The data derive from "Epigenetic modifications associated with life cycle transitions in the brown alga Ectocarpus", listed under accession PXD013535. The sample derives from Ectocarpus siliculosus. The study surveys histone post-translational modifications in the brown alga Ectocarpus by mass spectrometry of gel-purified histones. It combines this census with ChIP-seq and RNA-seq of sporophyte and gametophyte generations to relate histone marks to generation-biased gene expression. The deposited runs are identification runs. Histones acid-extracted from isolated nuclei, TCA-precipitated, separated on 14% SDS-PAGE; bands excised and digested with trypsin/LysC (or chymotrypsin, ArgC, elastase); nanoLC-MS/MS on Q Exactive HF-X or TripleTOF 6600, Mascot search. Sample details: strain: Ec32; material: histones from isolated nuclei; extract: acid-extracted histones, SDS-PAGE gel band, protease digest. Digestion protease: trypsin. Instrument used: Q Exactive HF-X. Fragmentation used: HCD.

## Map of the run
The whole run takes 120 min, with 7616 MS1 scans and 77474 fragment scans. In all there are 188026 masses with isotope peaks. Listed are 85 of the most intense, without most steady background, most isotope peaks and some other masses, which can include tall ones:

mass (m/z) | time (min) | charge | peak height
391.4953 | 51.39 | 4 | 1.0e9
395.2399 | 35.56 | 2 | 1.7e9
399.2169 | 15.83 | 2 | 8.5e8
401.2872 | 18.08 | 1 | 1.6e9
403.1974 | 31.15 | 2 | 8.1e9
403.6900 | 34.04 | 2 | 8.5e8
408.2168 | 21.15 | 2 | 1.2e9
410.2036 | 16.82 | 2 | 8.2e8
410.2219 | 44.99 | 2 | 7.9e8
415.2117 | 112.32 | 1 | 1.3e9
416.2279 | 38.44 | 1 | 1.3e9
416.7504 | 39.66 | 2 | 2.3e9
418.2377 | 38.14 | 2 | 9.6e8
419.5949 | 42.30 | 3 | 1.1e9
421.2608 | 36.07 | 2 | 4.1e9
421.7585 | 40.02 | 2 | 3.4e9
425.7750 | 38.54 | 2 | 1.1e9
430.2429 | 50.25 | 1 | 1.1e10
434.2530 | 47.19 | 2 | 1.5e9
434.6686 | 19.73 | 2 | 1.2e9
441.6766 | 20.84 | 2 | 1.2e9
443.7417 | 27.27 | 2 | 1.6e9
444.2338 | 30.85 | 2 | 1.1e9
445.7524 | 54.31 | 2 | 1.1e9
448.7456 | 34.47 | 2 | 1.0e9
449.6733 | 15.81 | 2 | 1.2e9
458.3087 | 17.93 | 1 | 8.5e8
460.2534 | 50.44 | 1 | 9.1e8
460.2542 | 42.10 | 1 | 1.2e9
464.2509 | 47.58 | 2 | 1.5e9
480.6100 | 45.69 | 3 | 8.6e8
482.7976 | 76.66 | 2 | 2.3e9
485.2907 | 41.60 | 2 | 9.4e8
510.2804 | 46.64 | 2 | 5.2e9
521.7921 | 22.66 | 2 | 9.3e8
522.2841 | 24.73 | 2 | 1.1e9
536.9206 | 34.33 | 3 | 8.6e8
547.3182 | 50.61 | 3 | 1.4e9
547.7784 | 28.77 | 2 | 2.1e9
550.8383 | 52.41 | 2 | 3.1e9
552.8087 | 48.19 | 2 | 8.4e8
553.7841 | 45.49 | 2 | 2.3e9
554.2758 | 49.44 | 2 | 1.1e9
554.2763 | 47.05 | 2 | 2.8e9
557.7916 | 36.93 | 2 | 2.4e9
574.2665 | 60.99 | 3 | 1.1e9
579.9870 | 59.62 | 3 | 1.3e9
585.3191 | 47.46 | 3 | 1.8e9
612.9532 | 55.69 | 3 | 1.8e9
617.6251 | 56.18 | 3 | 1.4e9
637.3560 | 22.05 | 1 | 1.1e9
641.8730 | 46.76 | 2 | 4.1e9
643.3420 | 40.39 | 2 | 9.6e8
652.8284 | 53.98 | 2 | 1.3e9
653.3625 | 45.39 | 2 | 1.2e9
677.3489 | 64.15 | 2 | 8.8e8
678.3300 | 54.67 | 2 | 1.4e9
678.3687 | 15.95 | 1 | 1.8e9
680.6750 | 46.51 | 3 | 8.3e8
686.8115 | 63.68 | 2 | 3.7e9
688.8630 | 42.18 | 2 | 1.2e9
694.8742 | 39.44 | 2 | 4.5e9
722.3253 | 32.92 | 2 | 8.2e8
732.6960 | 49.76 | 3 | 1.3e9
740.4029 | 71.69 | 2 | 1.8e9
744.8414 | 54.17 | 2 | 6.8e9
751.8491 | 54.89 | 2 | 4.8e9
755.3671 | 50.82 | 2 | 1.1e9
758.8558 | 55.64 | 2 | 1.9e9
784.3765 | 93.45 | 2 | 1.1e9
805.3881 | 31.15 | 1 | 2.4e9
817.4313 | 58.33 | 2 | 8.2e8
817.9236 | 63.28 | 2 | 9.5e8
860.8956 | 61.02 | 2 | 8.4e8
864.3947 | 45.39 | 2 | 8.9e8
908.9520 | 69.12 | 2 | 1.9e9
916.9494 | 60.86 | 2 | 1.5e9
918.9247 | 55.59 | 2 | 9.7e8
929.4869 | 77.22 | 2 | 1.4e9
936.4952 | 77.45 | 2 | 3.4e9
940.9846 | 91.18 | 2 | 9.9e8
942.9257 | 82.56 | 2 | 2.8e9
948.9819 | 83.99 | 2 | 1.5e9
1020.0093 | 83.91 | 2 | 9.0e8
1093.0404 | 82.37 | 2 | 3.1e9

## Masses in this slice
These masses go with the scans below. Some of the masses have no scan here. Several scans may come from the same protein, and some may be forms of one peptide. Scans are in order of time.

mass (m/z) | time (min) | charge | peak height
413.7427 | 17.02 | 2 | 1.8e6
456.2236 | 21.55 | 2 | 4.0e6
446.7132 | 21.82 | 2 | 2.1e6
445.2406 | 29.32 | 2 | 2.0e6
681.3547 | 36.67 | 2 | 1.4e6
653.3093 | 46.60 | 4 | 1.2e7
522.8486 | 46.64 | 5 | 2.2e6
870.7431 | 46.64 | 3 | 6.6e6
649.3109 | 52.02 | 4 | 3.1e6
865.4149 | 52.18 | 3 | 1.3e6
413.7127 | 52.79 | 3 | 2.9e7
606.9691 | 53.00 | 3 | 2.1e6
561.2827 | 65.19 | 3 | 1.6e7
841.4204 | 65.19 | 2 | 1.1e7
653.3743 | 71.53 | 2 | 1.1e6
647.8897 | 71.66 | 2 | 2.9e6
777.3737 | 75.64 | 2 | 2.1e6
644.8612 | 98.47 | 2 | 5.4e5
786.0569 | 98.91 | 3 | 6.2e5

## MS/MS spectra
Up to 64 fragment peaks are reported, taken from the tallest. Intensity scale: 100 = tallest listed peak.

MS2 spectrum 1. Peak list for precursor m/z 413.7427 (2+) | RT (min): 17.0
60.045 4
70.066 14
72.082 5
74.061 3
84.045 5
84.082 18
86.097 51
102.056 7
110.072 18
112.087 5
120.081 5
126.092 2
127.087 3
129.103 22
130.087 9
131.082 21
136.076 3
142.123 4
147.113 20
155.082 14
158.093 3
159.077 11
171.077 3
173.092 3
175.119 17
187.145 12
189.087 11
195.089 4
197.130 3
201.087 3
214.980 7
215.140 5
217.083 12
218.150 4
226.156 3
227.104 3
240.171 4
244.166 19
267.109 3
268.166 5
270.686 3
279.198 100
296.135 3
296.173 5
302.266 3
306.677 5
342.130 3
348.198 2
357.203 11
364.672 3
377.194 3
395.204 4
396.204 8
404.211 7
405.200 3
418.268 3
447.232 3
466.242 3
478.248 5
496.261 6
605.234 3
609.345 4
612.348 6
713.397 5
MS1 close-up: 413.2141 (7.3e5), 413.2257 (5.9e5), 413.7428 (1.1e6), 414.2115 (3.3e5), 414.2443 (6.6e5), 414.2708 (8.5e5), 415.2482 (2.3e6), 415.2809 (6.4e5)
Peak labels:
72.082  Imm-V
74.061  Imm-T
84.082  Imm-K-NH3
86.097  Imm-L/I
110.072  Imm-H
129.103  y1-H2O
130.087  y1-NH3
147.113  y1
187.145  a2
197.130  b2-H2O
215.140  b2
218.150  y2
244.166  a3
296.135  internal TGH
306.677  y6²⁺
348.198  y7-H2O²⁺
357.203  y7²⁺
395.204  internal GHTV
418.268  y4
612.348  y6
713.397  y7
Top hit: ITGHTVAK, good, 95%

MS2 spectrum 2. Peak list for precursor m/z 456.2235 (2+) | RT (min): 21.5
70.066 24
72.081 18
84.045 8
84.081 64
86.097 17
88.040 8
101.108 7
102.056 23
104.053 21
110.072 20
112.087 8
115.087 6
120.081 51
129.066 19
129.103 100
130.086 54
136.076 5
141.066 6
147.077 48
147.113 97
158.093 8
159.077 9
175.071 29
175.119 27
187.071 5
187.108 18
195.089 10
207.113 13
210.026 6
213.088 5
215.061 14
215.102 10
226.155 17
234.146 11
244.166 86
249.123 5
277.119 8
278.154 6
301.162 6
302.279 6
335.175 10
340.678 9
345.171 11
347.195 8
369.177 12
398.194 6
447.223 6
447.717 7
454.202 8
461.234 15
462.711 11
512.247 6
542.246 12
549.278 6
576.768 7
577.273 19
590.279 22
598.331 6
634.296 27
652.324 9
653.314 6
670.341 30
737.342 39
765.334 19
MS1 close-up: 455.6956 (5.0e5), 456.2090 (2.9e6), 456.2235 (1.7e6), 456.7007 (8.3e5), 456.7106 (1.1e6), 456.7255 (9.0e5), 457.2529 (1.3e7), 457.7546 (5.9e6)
Peak labels:
84.045  Imm-E-H2O
84.081  Imm-K-NH3
101.108  Imm-K
102.056  Imm-E
104.053  Imm-M
112.087  Imm-R-NH3
120.081  Imm-F
129.103  y1-H2O
130.086  y1-NH3
147.113  y1
278.154  y2
301.162  b3
335.175  y3
447.223  precursor-H2O²⁺
549.278  a5
577.273  b5
634.296  b6
765.334  b7
Top hit: SGRFEGMK, firm, 98%
Probable second peptide in the scan: SSFENAEK, 2+, precursor 456.21. Ions: b2 175.071, y3 347.195, y4 461.234, y5 590.279, y6 737.342

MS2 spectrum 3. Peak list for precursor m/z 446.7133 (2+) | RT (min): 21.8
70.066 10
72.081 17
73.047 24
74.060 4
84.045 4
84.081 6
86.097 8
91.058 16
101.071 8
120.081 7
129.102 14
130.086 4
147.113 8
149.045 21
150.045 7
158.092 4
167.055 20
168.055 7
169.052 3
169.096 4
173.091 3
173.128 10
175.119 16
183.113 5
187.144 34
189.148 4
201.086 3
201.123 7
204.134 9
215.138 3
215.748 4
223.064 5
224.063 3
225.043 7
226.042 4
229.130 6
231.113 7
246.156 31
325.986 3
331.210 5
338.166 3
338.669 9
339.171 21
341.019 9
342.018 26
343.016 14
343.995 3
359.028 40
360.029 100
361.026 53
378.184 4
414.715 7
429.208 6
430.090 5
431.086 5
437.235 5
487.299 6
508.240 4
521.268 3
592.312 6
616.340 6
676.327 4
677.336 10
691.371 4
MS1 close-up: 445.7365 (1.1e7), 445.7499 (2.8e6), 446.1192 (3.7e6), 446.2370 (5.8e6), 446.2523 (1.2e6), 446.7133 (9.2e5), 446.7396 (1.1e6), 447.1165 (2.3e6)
Peak labels:
84.045  Imm-E-H2O
86.097  Imm-L/I
101.071  Imm-Q
158.092  y1-NH3
175.119  y1
414.715  precursor-CH4SO²⁺
487.299  y4
616.340  y5
Top hit: M(ox)EEALQR, tentative, 55%

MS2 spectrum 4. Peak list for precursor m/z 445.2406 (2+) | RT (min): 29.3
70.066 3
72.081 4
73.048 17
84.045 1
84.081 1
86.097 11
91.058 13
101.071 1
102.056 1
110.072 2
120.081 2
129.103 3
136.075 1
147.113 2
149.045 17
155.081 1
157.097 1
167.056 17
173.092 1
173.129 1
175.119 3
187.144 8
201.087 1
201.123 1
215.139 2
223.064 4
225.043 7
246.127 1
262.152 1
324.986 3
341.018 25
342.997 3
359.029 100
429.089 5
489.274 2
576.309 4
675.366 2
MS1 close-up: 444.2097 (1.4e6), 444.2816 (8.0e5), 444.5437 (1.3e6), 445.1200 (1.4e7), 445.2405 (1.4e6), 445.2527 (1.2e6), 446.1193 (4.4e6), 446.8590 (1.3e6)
Peak labels:
84.045  Imm-E-H2O
86.097  Imm-L/I
102.056  a1
173.092  a2
175.119  y1
201.087  b2
262.152  y2
489.274  y4
576.309  y5
Top hit: EALSNISR, good, 90%

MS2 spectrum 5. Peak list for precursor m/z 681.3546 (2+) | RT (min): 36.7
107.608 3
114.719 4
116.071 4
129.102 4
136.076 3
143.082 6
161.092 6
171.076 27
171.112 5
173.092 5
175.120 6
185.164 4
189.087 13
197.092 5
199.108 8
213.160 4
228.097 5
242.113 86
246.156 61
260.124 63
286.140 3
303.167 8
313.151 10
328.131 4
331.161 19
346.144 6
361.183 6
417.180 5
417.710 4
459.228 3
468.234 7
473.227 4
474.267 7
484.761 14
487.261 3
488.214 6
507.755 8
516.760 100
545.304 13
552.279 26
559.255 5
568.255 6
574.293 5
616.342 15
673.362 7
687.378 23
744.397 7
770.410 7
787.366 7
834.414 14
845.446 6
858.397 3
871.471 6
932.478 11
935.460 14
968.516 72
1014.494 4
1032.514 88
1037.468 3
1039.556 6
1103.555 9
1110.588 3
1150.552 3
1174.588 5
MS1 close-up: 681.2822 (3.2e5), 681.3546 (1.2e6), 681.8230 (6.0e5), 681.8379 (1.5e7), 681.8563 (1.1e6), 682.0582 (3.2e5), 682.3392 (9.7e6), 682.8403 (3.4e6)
Peak labels:
173.092  b2
175.120  y1
487.261  y5
574.293  y6
673.362  y7
744.397  y8
770.410  b9-H2O
845.446  y9
932.478  y10
Top hit: ATGSLSTAVSSPAGR, good, 85%; alternatively ATSGLSTAVSSPAGR, speculative, 5%
The order of two neighbouring residues is in doubt.
Probable second peptide in the scan: STAAPTM(ox)AAALDAR, 2+, precursor 681.84. Ions: b2 189.087, y2 246.156, b3 260.124, b4 331.161, y3 361.183, y4 474.267, y5 545.304, y6 616.342, y7 687.378, y8 834.414, y9 935.460, y10 1032.514, y11 1103.555, y12 1174.588

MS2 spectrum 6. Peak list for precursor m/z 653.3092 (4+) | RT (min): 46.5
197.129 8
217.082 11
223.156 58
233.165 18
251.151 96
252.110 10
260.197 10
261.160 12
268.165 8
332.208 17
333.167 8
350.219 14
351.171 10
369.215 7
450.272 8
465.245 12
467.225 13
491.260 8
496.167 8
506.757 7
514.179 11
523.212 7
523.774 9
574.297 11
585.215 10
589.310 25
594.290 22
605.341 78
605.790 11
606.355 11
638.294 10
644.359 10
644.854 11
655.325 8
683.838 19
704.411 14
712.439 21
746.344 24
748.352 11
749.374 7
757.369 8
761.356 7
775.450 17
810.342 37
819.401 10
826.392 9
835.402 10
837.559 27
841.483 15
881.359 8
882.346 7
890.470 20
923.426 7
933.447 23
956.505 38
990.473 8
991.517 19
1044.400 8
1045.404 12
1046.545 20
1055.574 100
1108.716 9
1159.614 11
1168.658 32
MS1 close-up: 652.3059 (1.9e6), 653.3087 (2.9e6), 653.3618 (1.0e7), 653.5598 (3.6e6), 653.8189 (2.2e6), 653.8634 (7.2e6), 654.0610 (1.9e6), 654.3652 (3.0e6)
Peak labels:
252.110  b2
333.167  b3-H2O
491.260  y4
574.297  y5-CH4SO
605.790  b10²⁺
638.294  y5
655.325  b11²⁺
683.838  b12²⁺
746.344  y7-CH4SO
748.352  b6
757.369  b13²⁺
810.342  y7
835.402  b15-H2O²⁺
923.426  y8
Top hit: HNVPYHPLHDVGFSSLGDM(ox)QSTR, good, 90%
Probable second peptide in the scan: HLVDEPQNLIK, 2+, precursor 653.36. Ions: b2 251.151, y2 260.197, b3 350.219, b4 465.245, b5 594.290, y6 712.439, b7 819.401, y7 841.483, b8 933.447, y8 956.505, y9 1055.574, b10 1159.614, y10 1168.658

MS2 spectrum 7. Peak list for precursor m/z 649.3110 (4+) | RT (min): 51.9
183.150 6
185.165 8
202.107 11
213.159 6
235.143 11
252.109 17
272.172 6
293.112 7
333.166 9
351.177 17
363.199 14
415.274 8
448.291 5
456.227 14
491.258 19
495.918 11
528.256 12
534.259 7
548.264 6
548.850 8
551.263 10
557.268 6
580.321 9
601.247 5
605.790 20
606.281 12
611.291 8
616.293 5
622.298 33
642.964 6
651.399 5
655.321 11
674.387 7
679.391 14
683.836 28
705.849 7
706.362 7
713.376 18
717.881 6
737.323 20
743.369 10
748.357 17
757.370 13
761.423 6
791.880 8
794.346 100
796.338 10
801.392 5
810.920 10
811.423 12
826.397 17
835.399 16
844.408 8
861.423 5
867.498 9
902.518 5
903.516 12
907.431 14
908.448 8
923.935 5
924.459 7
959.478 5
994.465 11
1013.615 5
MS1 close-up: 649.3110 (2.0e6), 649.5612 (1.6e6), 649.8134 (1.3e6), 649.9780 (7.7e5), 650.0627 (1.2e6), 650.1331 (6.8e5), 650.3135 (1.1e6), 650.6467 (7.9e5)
Relative to scan 6, the neutral mass is about 15.99 Da lighter. The peaks in common include that scan's b2, b6, b10²⁺, b11²⁺, b12²⁺, b13²⁺ and y4. Shifted by that mass: that scan's y5 to 622.298, y7 to 794.346, y8 to 907.431.
Peak labels:
252.109  b2
333.166  b3-H2O
351.177  b3
363.199  y3
456.227  b12³⁺
491.258  y4
534.259  b14³⁺
605.790  b10²⁺
611.291  b5
616.293  y17³⁺
622.298  y5
655.321  b11²⁺
683.836  b12²⁺
737.323  y6
748.357  b6
757.370  b13²⁺
791.880  b14-H2O²⁺
794.346  y7
835.399  b15-H2O²⁺
844.408  b15²⁺
907.431  y8
923.935  y17²⁺
994.465  y9
Top hit: HNVPYHPLHDVGFSSLGDMQSTR, firm, 99%

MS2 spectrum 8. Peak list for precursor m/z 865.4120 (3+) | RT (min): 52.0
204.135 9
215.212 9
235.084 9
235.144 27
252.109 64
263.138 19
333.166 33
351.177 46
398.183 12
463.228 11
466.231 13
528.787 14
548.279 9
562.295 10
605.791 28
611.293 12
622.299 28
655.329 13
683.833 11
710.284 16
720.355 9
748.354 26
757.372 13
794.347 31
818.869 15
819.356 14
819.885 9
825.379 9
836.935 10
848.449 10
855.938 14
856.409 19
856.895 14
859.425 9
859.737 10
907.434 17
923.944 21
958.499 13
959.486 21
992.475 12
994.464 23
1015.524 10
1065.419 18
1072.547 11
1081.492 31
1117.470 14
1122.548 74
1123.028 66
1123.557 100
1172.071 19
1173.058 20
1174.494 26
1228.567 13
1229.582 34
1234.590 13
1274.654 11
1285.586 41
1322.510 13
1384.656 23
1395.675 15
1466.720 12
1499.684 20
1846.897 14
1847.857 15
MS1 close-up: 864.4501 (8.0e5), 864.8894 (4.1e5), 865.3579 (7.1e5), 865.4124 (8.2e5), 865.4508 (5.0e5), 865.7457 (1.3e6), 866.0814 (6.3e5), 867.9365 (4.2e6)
Same neutral mass as scan 7, at another charge and at about the same time. The peaks in common include scan 7's b11²⁺, b12²⁺, b13²⁺, y5, y7, y8, y9 and y17²⁺.
Peak labels:
235.084  b2-NH3
252.109  b2
333.166  b3-H2O
351.177  b3
398.183  internal PYH
463.228  internal PLHD
548.279  b9²⁺
605.791  b10²⁺
611.293  b5
622.299  y5
655.329  b11²⁺
683.833  b12²⁺
720.355  a6
748.354  b6
757.372  b13²⁺
794.347  y7
818.869  y15²⁺
859.737  precursor-NH3³⁺
907.434  y8
923.944  y17²⁺
958.499  b8
992.475  y18²⁺
994.464  y9
1081.492  y10
1122.548  y20²⁺
1172.071  y21²⁺
1228.567  y11
1285.586  y12
1384.656  y13
1499.684  y14
1846.897  y17
Top hit: HNVPYHPLHDVGFSSLGDMQSTR, firm, 99%

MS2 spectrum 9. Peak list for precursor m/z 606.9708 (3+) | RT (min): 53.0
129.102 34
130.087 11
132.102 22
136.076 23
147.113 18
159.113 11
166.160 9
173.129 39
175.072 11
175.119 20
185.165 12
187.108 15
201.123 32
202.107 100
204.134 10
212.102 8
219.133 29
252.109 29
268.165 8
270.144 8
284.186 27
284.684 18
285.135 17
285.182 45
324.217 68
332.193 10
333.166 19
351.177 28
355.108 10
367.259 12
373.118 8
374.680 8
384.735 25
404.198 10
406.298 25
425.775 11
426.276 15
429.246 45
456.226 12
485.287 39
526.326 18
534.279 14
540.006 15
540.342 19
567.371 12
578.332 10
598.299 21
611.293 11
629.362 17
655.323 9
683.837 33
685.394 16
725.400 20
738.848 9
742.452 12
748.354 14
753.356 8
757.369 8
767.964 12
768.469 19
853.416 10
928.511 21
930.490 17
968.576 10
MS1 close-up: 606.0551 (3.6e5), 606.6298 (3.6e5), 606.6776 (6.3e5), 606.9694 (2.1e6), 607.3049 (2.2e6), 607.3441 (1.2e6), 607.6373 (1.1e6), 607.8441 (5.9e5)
Relative to scan 8, the neutral mass is about 775.32 Da lighter. Recurring here: scan 8's b2, b3, b5, b6, b11²⁺, b12²⁺ and b13²⁺. Moved by the same mass: that scan's y9 to 219.133 (y2 here).
Peak labels:
132.102  y1
136.076  Imm-Y
201.123  y2-H2O
219.133  y2
252.109  b2
333.166  b3-H2O
351.177  b3
374.680  b6²⁺
611.293  b5
655.323  b11²⁺
683.837  b12²⁺
748.354  b6
757.369  b13²⁺
Top hit: HNVPYHPLHDVGFSSL, firm, 99%

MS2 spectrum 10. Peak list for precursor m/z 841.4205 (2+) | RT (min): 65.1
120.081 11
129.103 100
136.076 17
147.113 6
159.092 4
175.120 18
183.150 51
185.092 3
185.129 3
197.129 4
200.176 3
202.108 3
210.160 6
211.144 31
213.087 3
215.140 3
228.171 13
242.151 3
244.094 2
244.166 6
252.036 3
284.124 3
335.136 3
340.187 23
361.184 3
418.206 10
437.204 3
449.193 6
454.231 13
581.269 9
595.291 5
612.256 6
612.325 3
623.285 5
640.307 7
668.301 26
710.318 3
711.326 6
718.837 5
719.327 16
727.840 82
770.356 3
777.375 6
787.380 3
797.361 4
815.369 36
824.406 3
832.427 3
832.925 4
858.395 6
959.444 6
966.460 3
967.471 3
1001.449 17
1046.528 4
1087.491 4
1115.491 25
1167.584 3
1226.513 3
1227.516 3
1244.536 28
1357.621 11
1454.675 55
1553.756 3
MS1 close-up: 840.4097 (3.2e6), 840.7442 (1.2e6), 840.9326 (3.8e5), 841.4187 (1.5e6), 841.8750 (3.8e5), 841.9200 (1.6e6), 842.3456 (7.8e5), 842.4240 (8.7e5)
Peak labels:
120.081  Imm-F
136.076  Imm-Y
159.092  Imm-W
175.120  y1
197.129  internal VP
200.176  a2
210.160  b2-H2O
211.144  b2-NH3
228.171  b2
244.094  internal EN
340.187  internal PLE
361.184  y3
418.206  y4
454.231  internal PLEN
581.269  y5
640.307  internal PLENW
668.301  y6
718.837  y12-H2O²⁺
719.327  y12-NH3²⁺
727.840  y12²⁺
777.375  y13²⁺
787.380  internal PLENWF
797.361  y7-H2O
815.369  y7
1001.449  y8
1115.491  y9
1227.516  y10-NH3
1244.536  y10
1357.621  y11
1454.675  y12
Top hit: KVPLENWFSYGGER, firm, 99%

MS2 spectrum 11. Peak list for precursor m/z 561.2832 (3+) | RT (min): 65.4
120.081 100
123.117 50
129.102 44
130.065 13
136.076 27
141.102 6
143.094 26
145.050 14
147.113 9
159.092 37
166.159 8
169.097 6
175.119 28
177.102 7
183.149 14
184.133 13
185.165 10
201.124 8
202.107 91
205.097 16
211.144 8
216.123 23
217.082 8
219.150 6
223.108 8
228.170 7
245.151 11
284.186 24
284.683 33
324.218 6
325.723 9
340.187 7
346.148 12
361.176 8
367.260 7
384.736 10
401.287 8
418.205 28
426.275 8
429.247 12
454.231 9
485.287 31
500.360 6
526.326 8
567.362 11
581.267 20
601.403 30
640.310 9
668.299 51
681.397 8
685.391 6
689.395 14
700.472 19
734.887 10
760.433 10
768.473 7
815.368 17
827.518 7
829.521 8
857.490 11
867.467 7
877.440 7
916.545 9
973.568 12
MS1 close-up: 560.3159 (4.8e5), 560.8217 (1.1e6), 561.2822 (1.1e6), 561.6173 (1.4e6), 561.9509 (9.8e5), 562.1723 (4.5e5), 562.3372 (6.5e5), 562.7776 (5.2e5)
The same neutral mass as scan 10, in a different charge state and at about the same time. The peaks in common include scan 10's b2, y1, y4, y5, y6 and y7.
Peak labels:
120.081  Imm-F
136.076  Imm-Y
159.092  Imm-W
175.119  y1
211.144  b2-NH3
228.170  b2
340.187  internal PLE
418.205  y4
454.231  internal PLEN
581.267  y5
640.310  internal PLENW
668.299  y6
681.397  b6
815.368  y7
867.467  b7
Top hit: KVPLENWFSYGGER, firm, 99%
Probable second peptide in the scan: FGSEVTVLIR, 2+, precursor 560.82. Ions: b2 205.097, y3 401.287, y5 601.403, y6 700.472, y8 916.545, y9 973.568

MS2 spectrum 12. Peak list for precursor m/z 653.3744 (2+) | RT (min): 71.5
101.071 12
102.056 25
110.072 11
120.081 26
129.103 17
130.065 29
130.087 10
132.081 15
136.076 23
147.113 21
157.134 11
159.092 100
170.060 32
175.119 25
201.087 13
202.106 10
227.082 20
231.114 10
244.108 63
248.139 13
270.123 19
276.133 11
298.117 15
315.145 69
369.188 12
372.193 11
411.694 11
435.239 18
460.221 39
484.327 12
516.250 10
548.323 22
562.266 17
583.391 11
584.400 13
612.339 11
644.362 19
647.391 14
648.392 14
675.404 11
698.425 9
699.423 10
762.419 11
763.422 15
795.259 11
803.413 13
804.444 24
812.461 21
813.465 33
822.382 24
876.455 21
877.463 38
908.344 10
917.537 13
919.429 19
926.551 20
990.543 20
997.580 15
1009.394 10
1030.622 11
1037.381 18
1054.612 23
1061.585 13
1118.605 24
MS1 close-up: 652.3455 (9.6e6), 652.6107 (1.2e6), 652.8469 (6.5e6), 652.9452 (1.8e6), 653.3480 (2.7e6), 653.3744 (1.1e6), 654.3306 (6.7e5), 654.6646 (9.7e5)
Peak labels:
101.071  a1
102.056  Imm-E
120.081  Imm-F
129.103  y1-H2O
130.087  y1-NH3
147.113  y1
248.139  a2
276.133  b2
372.193  b3-NH3
644.362  precursor-H2O²⁺
675.404  y7
804.444  y8
917.537  y9
1030.622  y10
Top hit: QFLLESATGLVK, good, 90%
Probable second peptide in the scan: WGALNDVILM(ox)R, 2+, precursor 652.35. Ions: y1 175.119, b2 244.108, b3 315.145, y3 435.239, y4 548.323, y5 647.391, y6 762.419, y7 876.455

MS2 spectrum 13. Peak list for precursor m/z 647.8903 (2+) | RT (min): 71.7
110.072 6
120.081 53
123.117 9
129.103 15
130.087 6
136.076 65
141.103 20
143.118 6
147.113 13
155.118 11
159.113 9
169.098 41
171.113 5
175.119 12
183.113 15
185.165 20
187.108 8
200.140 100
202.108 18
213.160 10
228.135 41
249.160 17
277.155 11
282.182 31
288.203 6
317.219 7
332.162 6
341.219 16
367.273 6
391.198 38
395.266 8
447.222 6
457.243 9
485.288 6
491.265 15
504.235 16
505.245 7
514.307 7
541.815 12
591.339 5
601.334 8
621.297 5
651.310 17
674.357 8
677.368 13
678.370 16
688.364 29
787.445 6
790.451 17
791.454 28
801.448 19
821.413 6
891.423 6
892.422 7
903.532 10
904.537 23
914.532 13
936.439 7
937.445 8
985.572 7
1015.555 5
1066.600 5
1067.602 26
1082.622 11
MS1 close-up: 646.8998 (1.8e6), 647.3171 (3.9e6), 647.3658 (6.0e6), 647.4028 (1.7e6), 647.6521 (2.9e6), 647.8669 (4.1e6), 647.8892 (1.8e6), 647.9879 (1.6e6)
Peak labels:
175.119  y1
185.165  a2
213.160  b2
288.203  y2
541.815  y10²⁺
601.334  y5
688.364  y6
801.448  y7
914.532  y8
985.572  y9
1082.622  y10
Top hit: VLPALLSSPELR, firm, 99%

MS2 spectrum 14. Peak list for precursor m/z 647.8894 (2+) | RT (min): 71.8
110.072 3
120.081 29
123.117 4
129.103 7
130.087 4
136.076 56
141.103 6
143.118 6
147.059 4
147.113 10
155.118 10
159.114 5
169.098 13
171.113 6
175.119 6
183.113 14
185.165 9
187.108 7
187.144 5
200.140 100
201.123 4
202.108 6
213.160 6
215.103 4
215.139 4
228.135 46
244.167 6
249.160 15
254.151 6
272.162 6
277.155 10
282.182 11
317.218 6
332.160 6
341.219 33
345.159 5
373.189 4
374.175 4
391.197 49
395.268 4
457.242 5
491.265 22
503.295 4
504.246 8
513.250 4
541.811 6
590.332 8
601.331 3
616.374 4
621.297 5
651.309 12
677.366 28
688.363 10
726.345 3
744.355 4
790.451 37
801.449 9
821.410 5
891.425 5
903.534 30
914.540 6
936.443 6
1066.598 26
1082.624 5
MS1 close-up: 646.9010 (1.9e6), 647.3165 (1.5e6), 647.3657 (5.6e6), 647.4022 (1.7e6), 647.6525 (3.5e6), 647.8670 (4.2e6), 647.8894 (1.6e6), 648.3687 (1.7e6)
The same precursor as scan 13 and at about the same time. Shared peaks include scan 13's b2, y1, y5, y6, y7, y8, y10 and y10²⁺.
Peak labels:
175.119  y1
185.165  a2
213.160  b2
541.811  y10²⁺
601.331  y5
688.363  y6
801.449  y7
914.540  y8
1082.624  y10
Top hit: VLPALLSSPELR, good, 90%

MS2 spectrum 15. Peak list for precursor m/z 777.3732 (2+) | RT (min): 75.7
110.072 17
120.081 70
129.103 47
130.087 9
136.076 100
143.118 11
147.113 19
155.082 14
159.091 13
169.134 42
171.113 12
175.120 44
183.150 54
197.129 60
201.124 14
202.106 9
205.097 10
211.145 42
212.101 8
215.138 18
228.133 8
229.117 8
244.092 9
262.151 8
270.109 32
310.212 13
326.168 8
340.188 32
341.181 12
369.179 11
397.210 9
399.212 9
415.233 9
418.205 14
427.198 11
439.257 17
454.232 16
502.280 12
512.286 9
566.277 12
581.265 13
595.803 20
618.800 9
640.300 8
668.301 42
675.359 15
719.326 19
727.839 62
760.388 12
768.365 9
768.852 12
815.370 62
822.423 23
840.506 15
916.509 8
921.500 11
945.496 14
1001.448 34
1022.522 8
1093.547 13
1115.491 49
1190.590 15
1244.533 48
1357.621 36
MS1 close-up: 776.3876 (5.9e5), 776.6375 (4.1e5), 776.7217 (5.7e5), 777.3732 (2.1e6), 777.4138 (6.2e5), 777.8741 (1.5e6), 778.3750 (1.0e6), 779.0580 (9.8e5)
Against scan 10, the neutral mass is about 128.09 Da lighter. The peaks in common include that scan's y5, y6, y7, y8, y9, y10, y11 and y12²⁺.
Peak labels:
120.081  Imm-F
136.076  Imm-Y
159.091  Imm-W
169.134  a2
175.120  y1
183.150  internal PL-CO
197.129  b2
211.145  internal PL
244.092  internal EN
310.212  b3
340.188  internal PLE
418.205  y4
439.257  b4
454.232  internal PLEN
581.265  y5
668.301  y6
719.326  y12-NH3²⁺
727.839  y12²⁺
768.365  precursor-H2O²⁺
815.370  y7
1001.448  y8
1115.491  y9
1244.533  y10
1357.621  y11
Top hit: VPLENWFSYGGER, firm, 99%

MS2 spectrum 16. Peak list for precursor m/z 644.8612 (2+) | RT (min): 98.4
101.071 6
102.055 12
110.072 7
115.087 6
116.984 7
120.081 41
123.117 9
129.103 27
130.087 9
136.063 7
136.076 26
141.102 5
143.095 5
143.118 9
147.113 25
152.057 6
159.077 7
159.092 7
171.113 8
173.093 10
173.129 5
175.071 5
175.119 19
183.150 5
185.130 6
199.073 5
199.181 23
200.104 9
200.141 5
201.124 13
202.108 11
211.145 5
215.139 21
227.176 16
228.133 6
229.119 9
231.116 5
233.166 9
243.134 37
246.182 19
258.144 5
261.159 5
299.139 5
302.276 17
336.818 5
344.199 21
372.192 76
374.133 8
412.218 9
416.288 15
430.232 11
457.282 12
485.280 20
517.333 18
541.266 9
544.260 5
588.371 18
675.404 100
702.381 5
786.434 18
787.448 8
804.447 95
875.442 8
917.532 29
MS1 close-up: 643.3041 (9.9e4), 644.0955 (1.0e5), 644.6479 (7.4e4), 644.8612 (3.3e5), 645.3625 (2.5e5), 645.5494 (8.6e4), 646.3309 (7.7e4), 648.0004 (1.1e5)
Relative to scan 12, this peptide measures about 17.03 Da lighter. Recurring here: that scan's y1, y7, y8 and y9.
Peak labels:
101.071  Imm-Q
102.055  Imm-E
120.081  Imm-F
129.103  y1-H2O
130.087  y1-NH3
143.118  internal GL-CO
147.113  y1
159.077  internal SA
171.113  internal GL
173.093  internal AT
199.181  internal LL-CO
215.139  internal LE-CO
227.176  internal LL
231.116  a2
233.166  internal FL-CO
243.134  internal LE
246.182  y2
261.159  internal FL
344.199  a3
372.192  b3
416.288  y4
457.282  a4
485.280  b4
517.333  y5
588.371  y6
675.404  y7
786.434  y8-H2O
804.447  y8
917.532  y9
Top hit: (pyro)-QFLLESATGLVK, firm, 99%

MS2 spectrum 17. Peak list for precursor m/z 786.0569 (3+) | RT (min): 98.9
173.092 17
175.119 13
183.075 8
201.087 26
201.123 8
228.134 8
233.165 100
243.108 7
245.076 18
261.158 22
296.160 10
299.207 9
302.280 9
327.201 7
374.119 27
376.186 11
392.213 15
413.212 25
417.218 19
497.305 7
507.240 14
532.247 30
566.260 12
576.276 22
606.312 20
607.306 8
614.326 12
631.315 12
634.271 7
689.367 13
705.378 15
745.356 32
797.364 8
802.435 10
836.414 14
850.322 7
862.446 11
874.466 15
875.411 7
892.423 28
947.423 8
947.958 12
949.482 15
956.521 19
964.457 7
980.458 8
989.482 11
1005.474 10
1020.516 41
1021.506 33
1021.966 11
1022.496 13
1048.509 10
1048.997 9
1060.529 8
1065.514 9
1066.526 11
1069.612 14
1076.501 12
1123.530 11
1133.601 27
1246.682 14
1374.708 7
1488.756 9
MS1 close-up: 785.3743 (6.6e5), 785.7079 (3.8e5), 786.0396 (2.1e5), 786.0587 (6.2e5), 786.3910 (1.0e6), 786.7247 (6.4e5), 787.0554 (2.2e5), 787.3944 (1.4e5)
Peak labels:
233.165  a2
261.158  b2
374.119  internal DEE
376.186  b3
413.212  y3
576.276  y4
634.271  b5
689.367  y5
802.435  y6
949.482  y7
956.521  y8-CH4SO
1020.516  y8
1048.509  y17²⁺
1133.601  y9
1246.682  y10
Top hit: FIDEEYANQLIAM(ox)LLYHEK, firm, 99%
Probable second peptide in the scan: EALM(ox)TTVHAM(ox)TATQMVVDGTSK, 3+, precursor 785.37. Ions: b2 201.087, y4 392.213, y5 507.240, y6 606.312, y7 705.378, y8 836.414

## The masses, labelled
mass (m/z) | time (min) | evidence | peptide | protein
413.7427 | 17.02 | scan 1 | ITGHTVAK | CLP
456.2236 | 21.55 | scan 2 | SGRFEGMK | Phosphoadenylyl-sulfate reductase (Thioredoxin) (D7FUM6)
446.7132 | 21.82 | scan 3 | M(ox)EEALQR (uncertain) | CLP, if the peptide is right
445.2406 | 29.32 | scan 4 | EALSNISR | Uncharacterized protein (D8LIB9)
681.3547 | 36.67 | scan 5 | ATGSLSTAVSSPAGR | Uncharacterized protein (D8LTI9)
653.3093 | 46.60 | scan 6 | HNVPYHPLHDVGFSSLGDM(ox)QSTR | Phosphoadenylyl-sulfate reductase (Thioredoxin) (D7FUM6)
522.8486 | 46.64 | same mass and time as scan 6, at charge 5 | HNVPYHPLHDVGFSSLGDM(ox)QSTR | Phosphoadenylyl-sulfate reductase (Thioredoxin) (D7FUM6)
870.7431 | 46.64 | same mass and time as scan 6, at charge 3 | HNVPYHPLHDVGFSSLGDM(ox)QSTR | Phosphoadenylyl-sulfate reductase (Thioredoxin) (D7FUM6)
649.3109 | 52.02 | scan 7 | HNVPYHPLHDVGFSSLGDMQSTR | Phosphoadenylyl-sulfate reductase (Thioredoxin) (D7FUM6)
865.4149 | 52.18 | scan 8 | HNVPYHPLHDVGFSSLGDMQSTR | Phosphoadenylyl-sulfate reductase (Thioredoxin) (D7FUM6)
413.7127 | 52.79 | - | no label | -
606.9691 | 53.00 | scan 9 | HNVPYHPLHDVGFSSL | Phosphoadenylyl-sulfate reductase (Thioredoxin) (D7FUM6)
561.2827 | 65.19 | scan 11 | KVPLENWFSYGGER | Phosphoadenylyl-sulfate reductase (Thioredoxin) (D7FUM6)
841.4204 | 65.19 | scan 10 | KVPLENWFSYGGER | Phosphoadenylyl-sulfate reductase (Thioredoxin) (D7FUM6)
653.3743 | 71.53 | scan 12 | QFLLESATGLVK | Uncharacterized protein (D8LTI9)
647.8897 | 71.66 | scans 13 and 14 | VLPALLSSPELR | Uncharacterized protein (D8LIB9)
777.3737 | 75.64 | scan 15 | VPLENWFSYGGER | Phosphoadenylyl-sulfate reductase (Thioredoxin) (D7FUM6)
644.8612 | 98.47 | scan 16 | (pyro)-QFLLESATGLVK | Uncharacterized protein (D8LTI9)
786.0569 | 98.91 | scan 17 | FIDEEYANQLIAM(ox)LLYHEK | CLP

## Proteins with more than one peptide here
- Scans 1 and 17: 2 peptides of ATP-dependent Clp protease proteolytic subunit (CLP, D7FM45). These scans cover residues 38-56 and 162-169 of its 256 residues. Scan 3 may belong here too.
- Scans 2, 6, 7, 8, 9, 10, 11 and 15: 5 peptides of Phosphoadenylyl-sulfate reductase (Thioredoxin) (Esi_0274_0029, D7FUM6). These scans cover residues 254-298 of its 313 residues.
- Scans 4, 13 and 14: 2 peptides of Uncharacterized protein (Esi_0210_0032, D8LIB9). These scans cover residues 51-58 and 82-93 of its 386 residues.
- Scans 5, 12 and 16: 2 peptides of Uncharacterized protein (Esi_0082_0051, D8LTI9). These scans cover residues 236-262 of its 850 residues.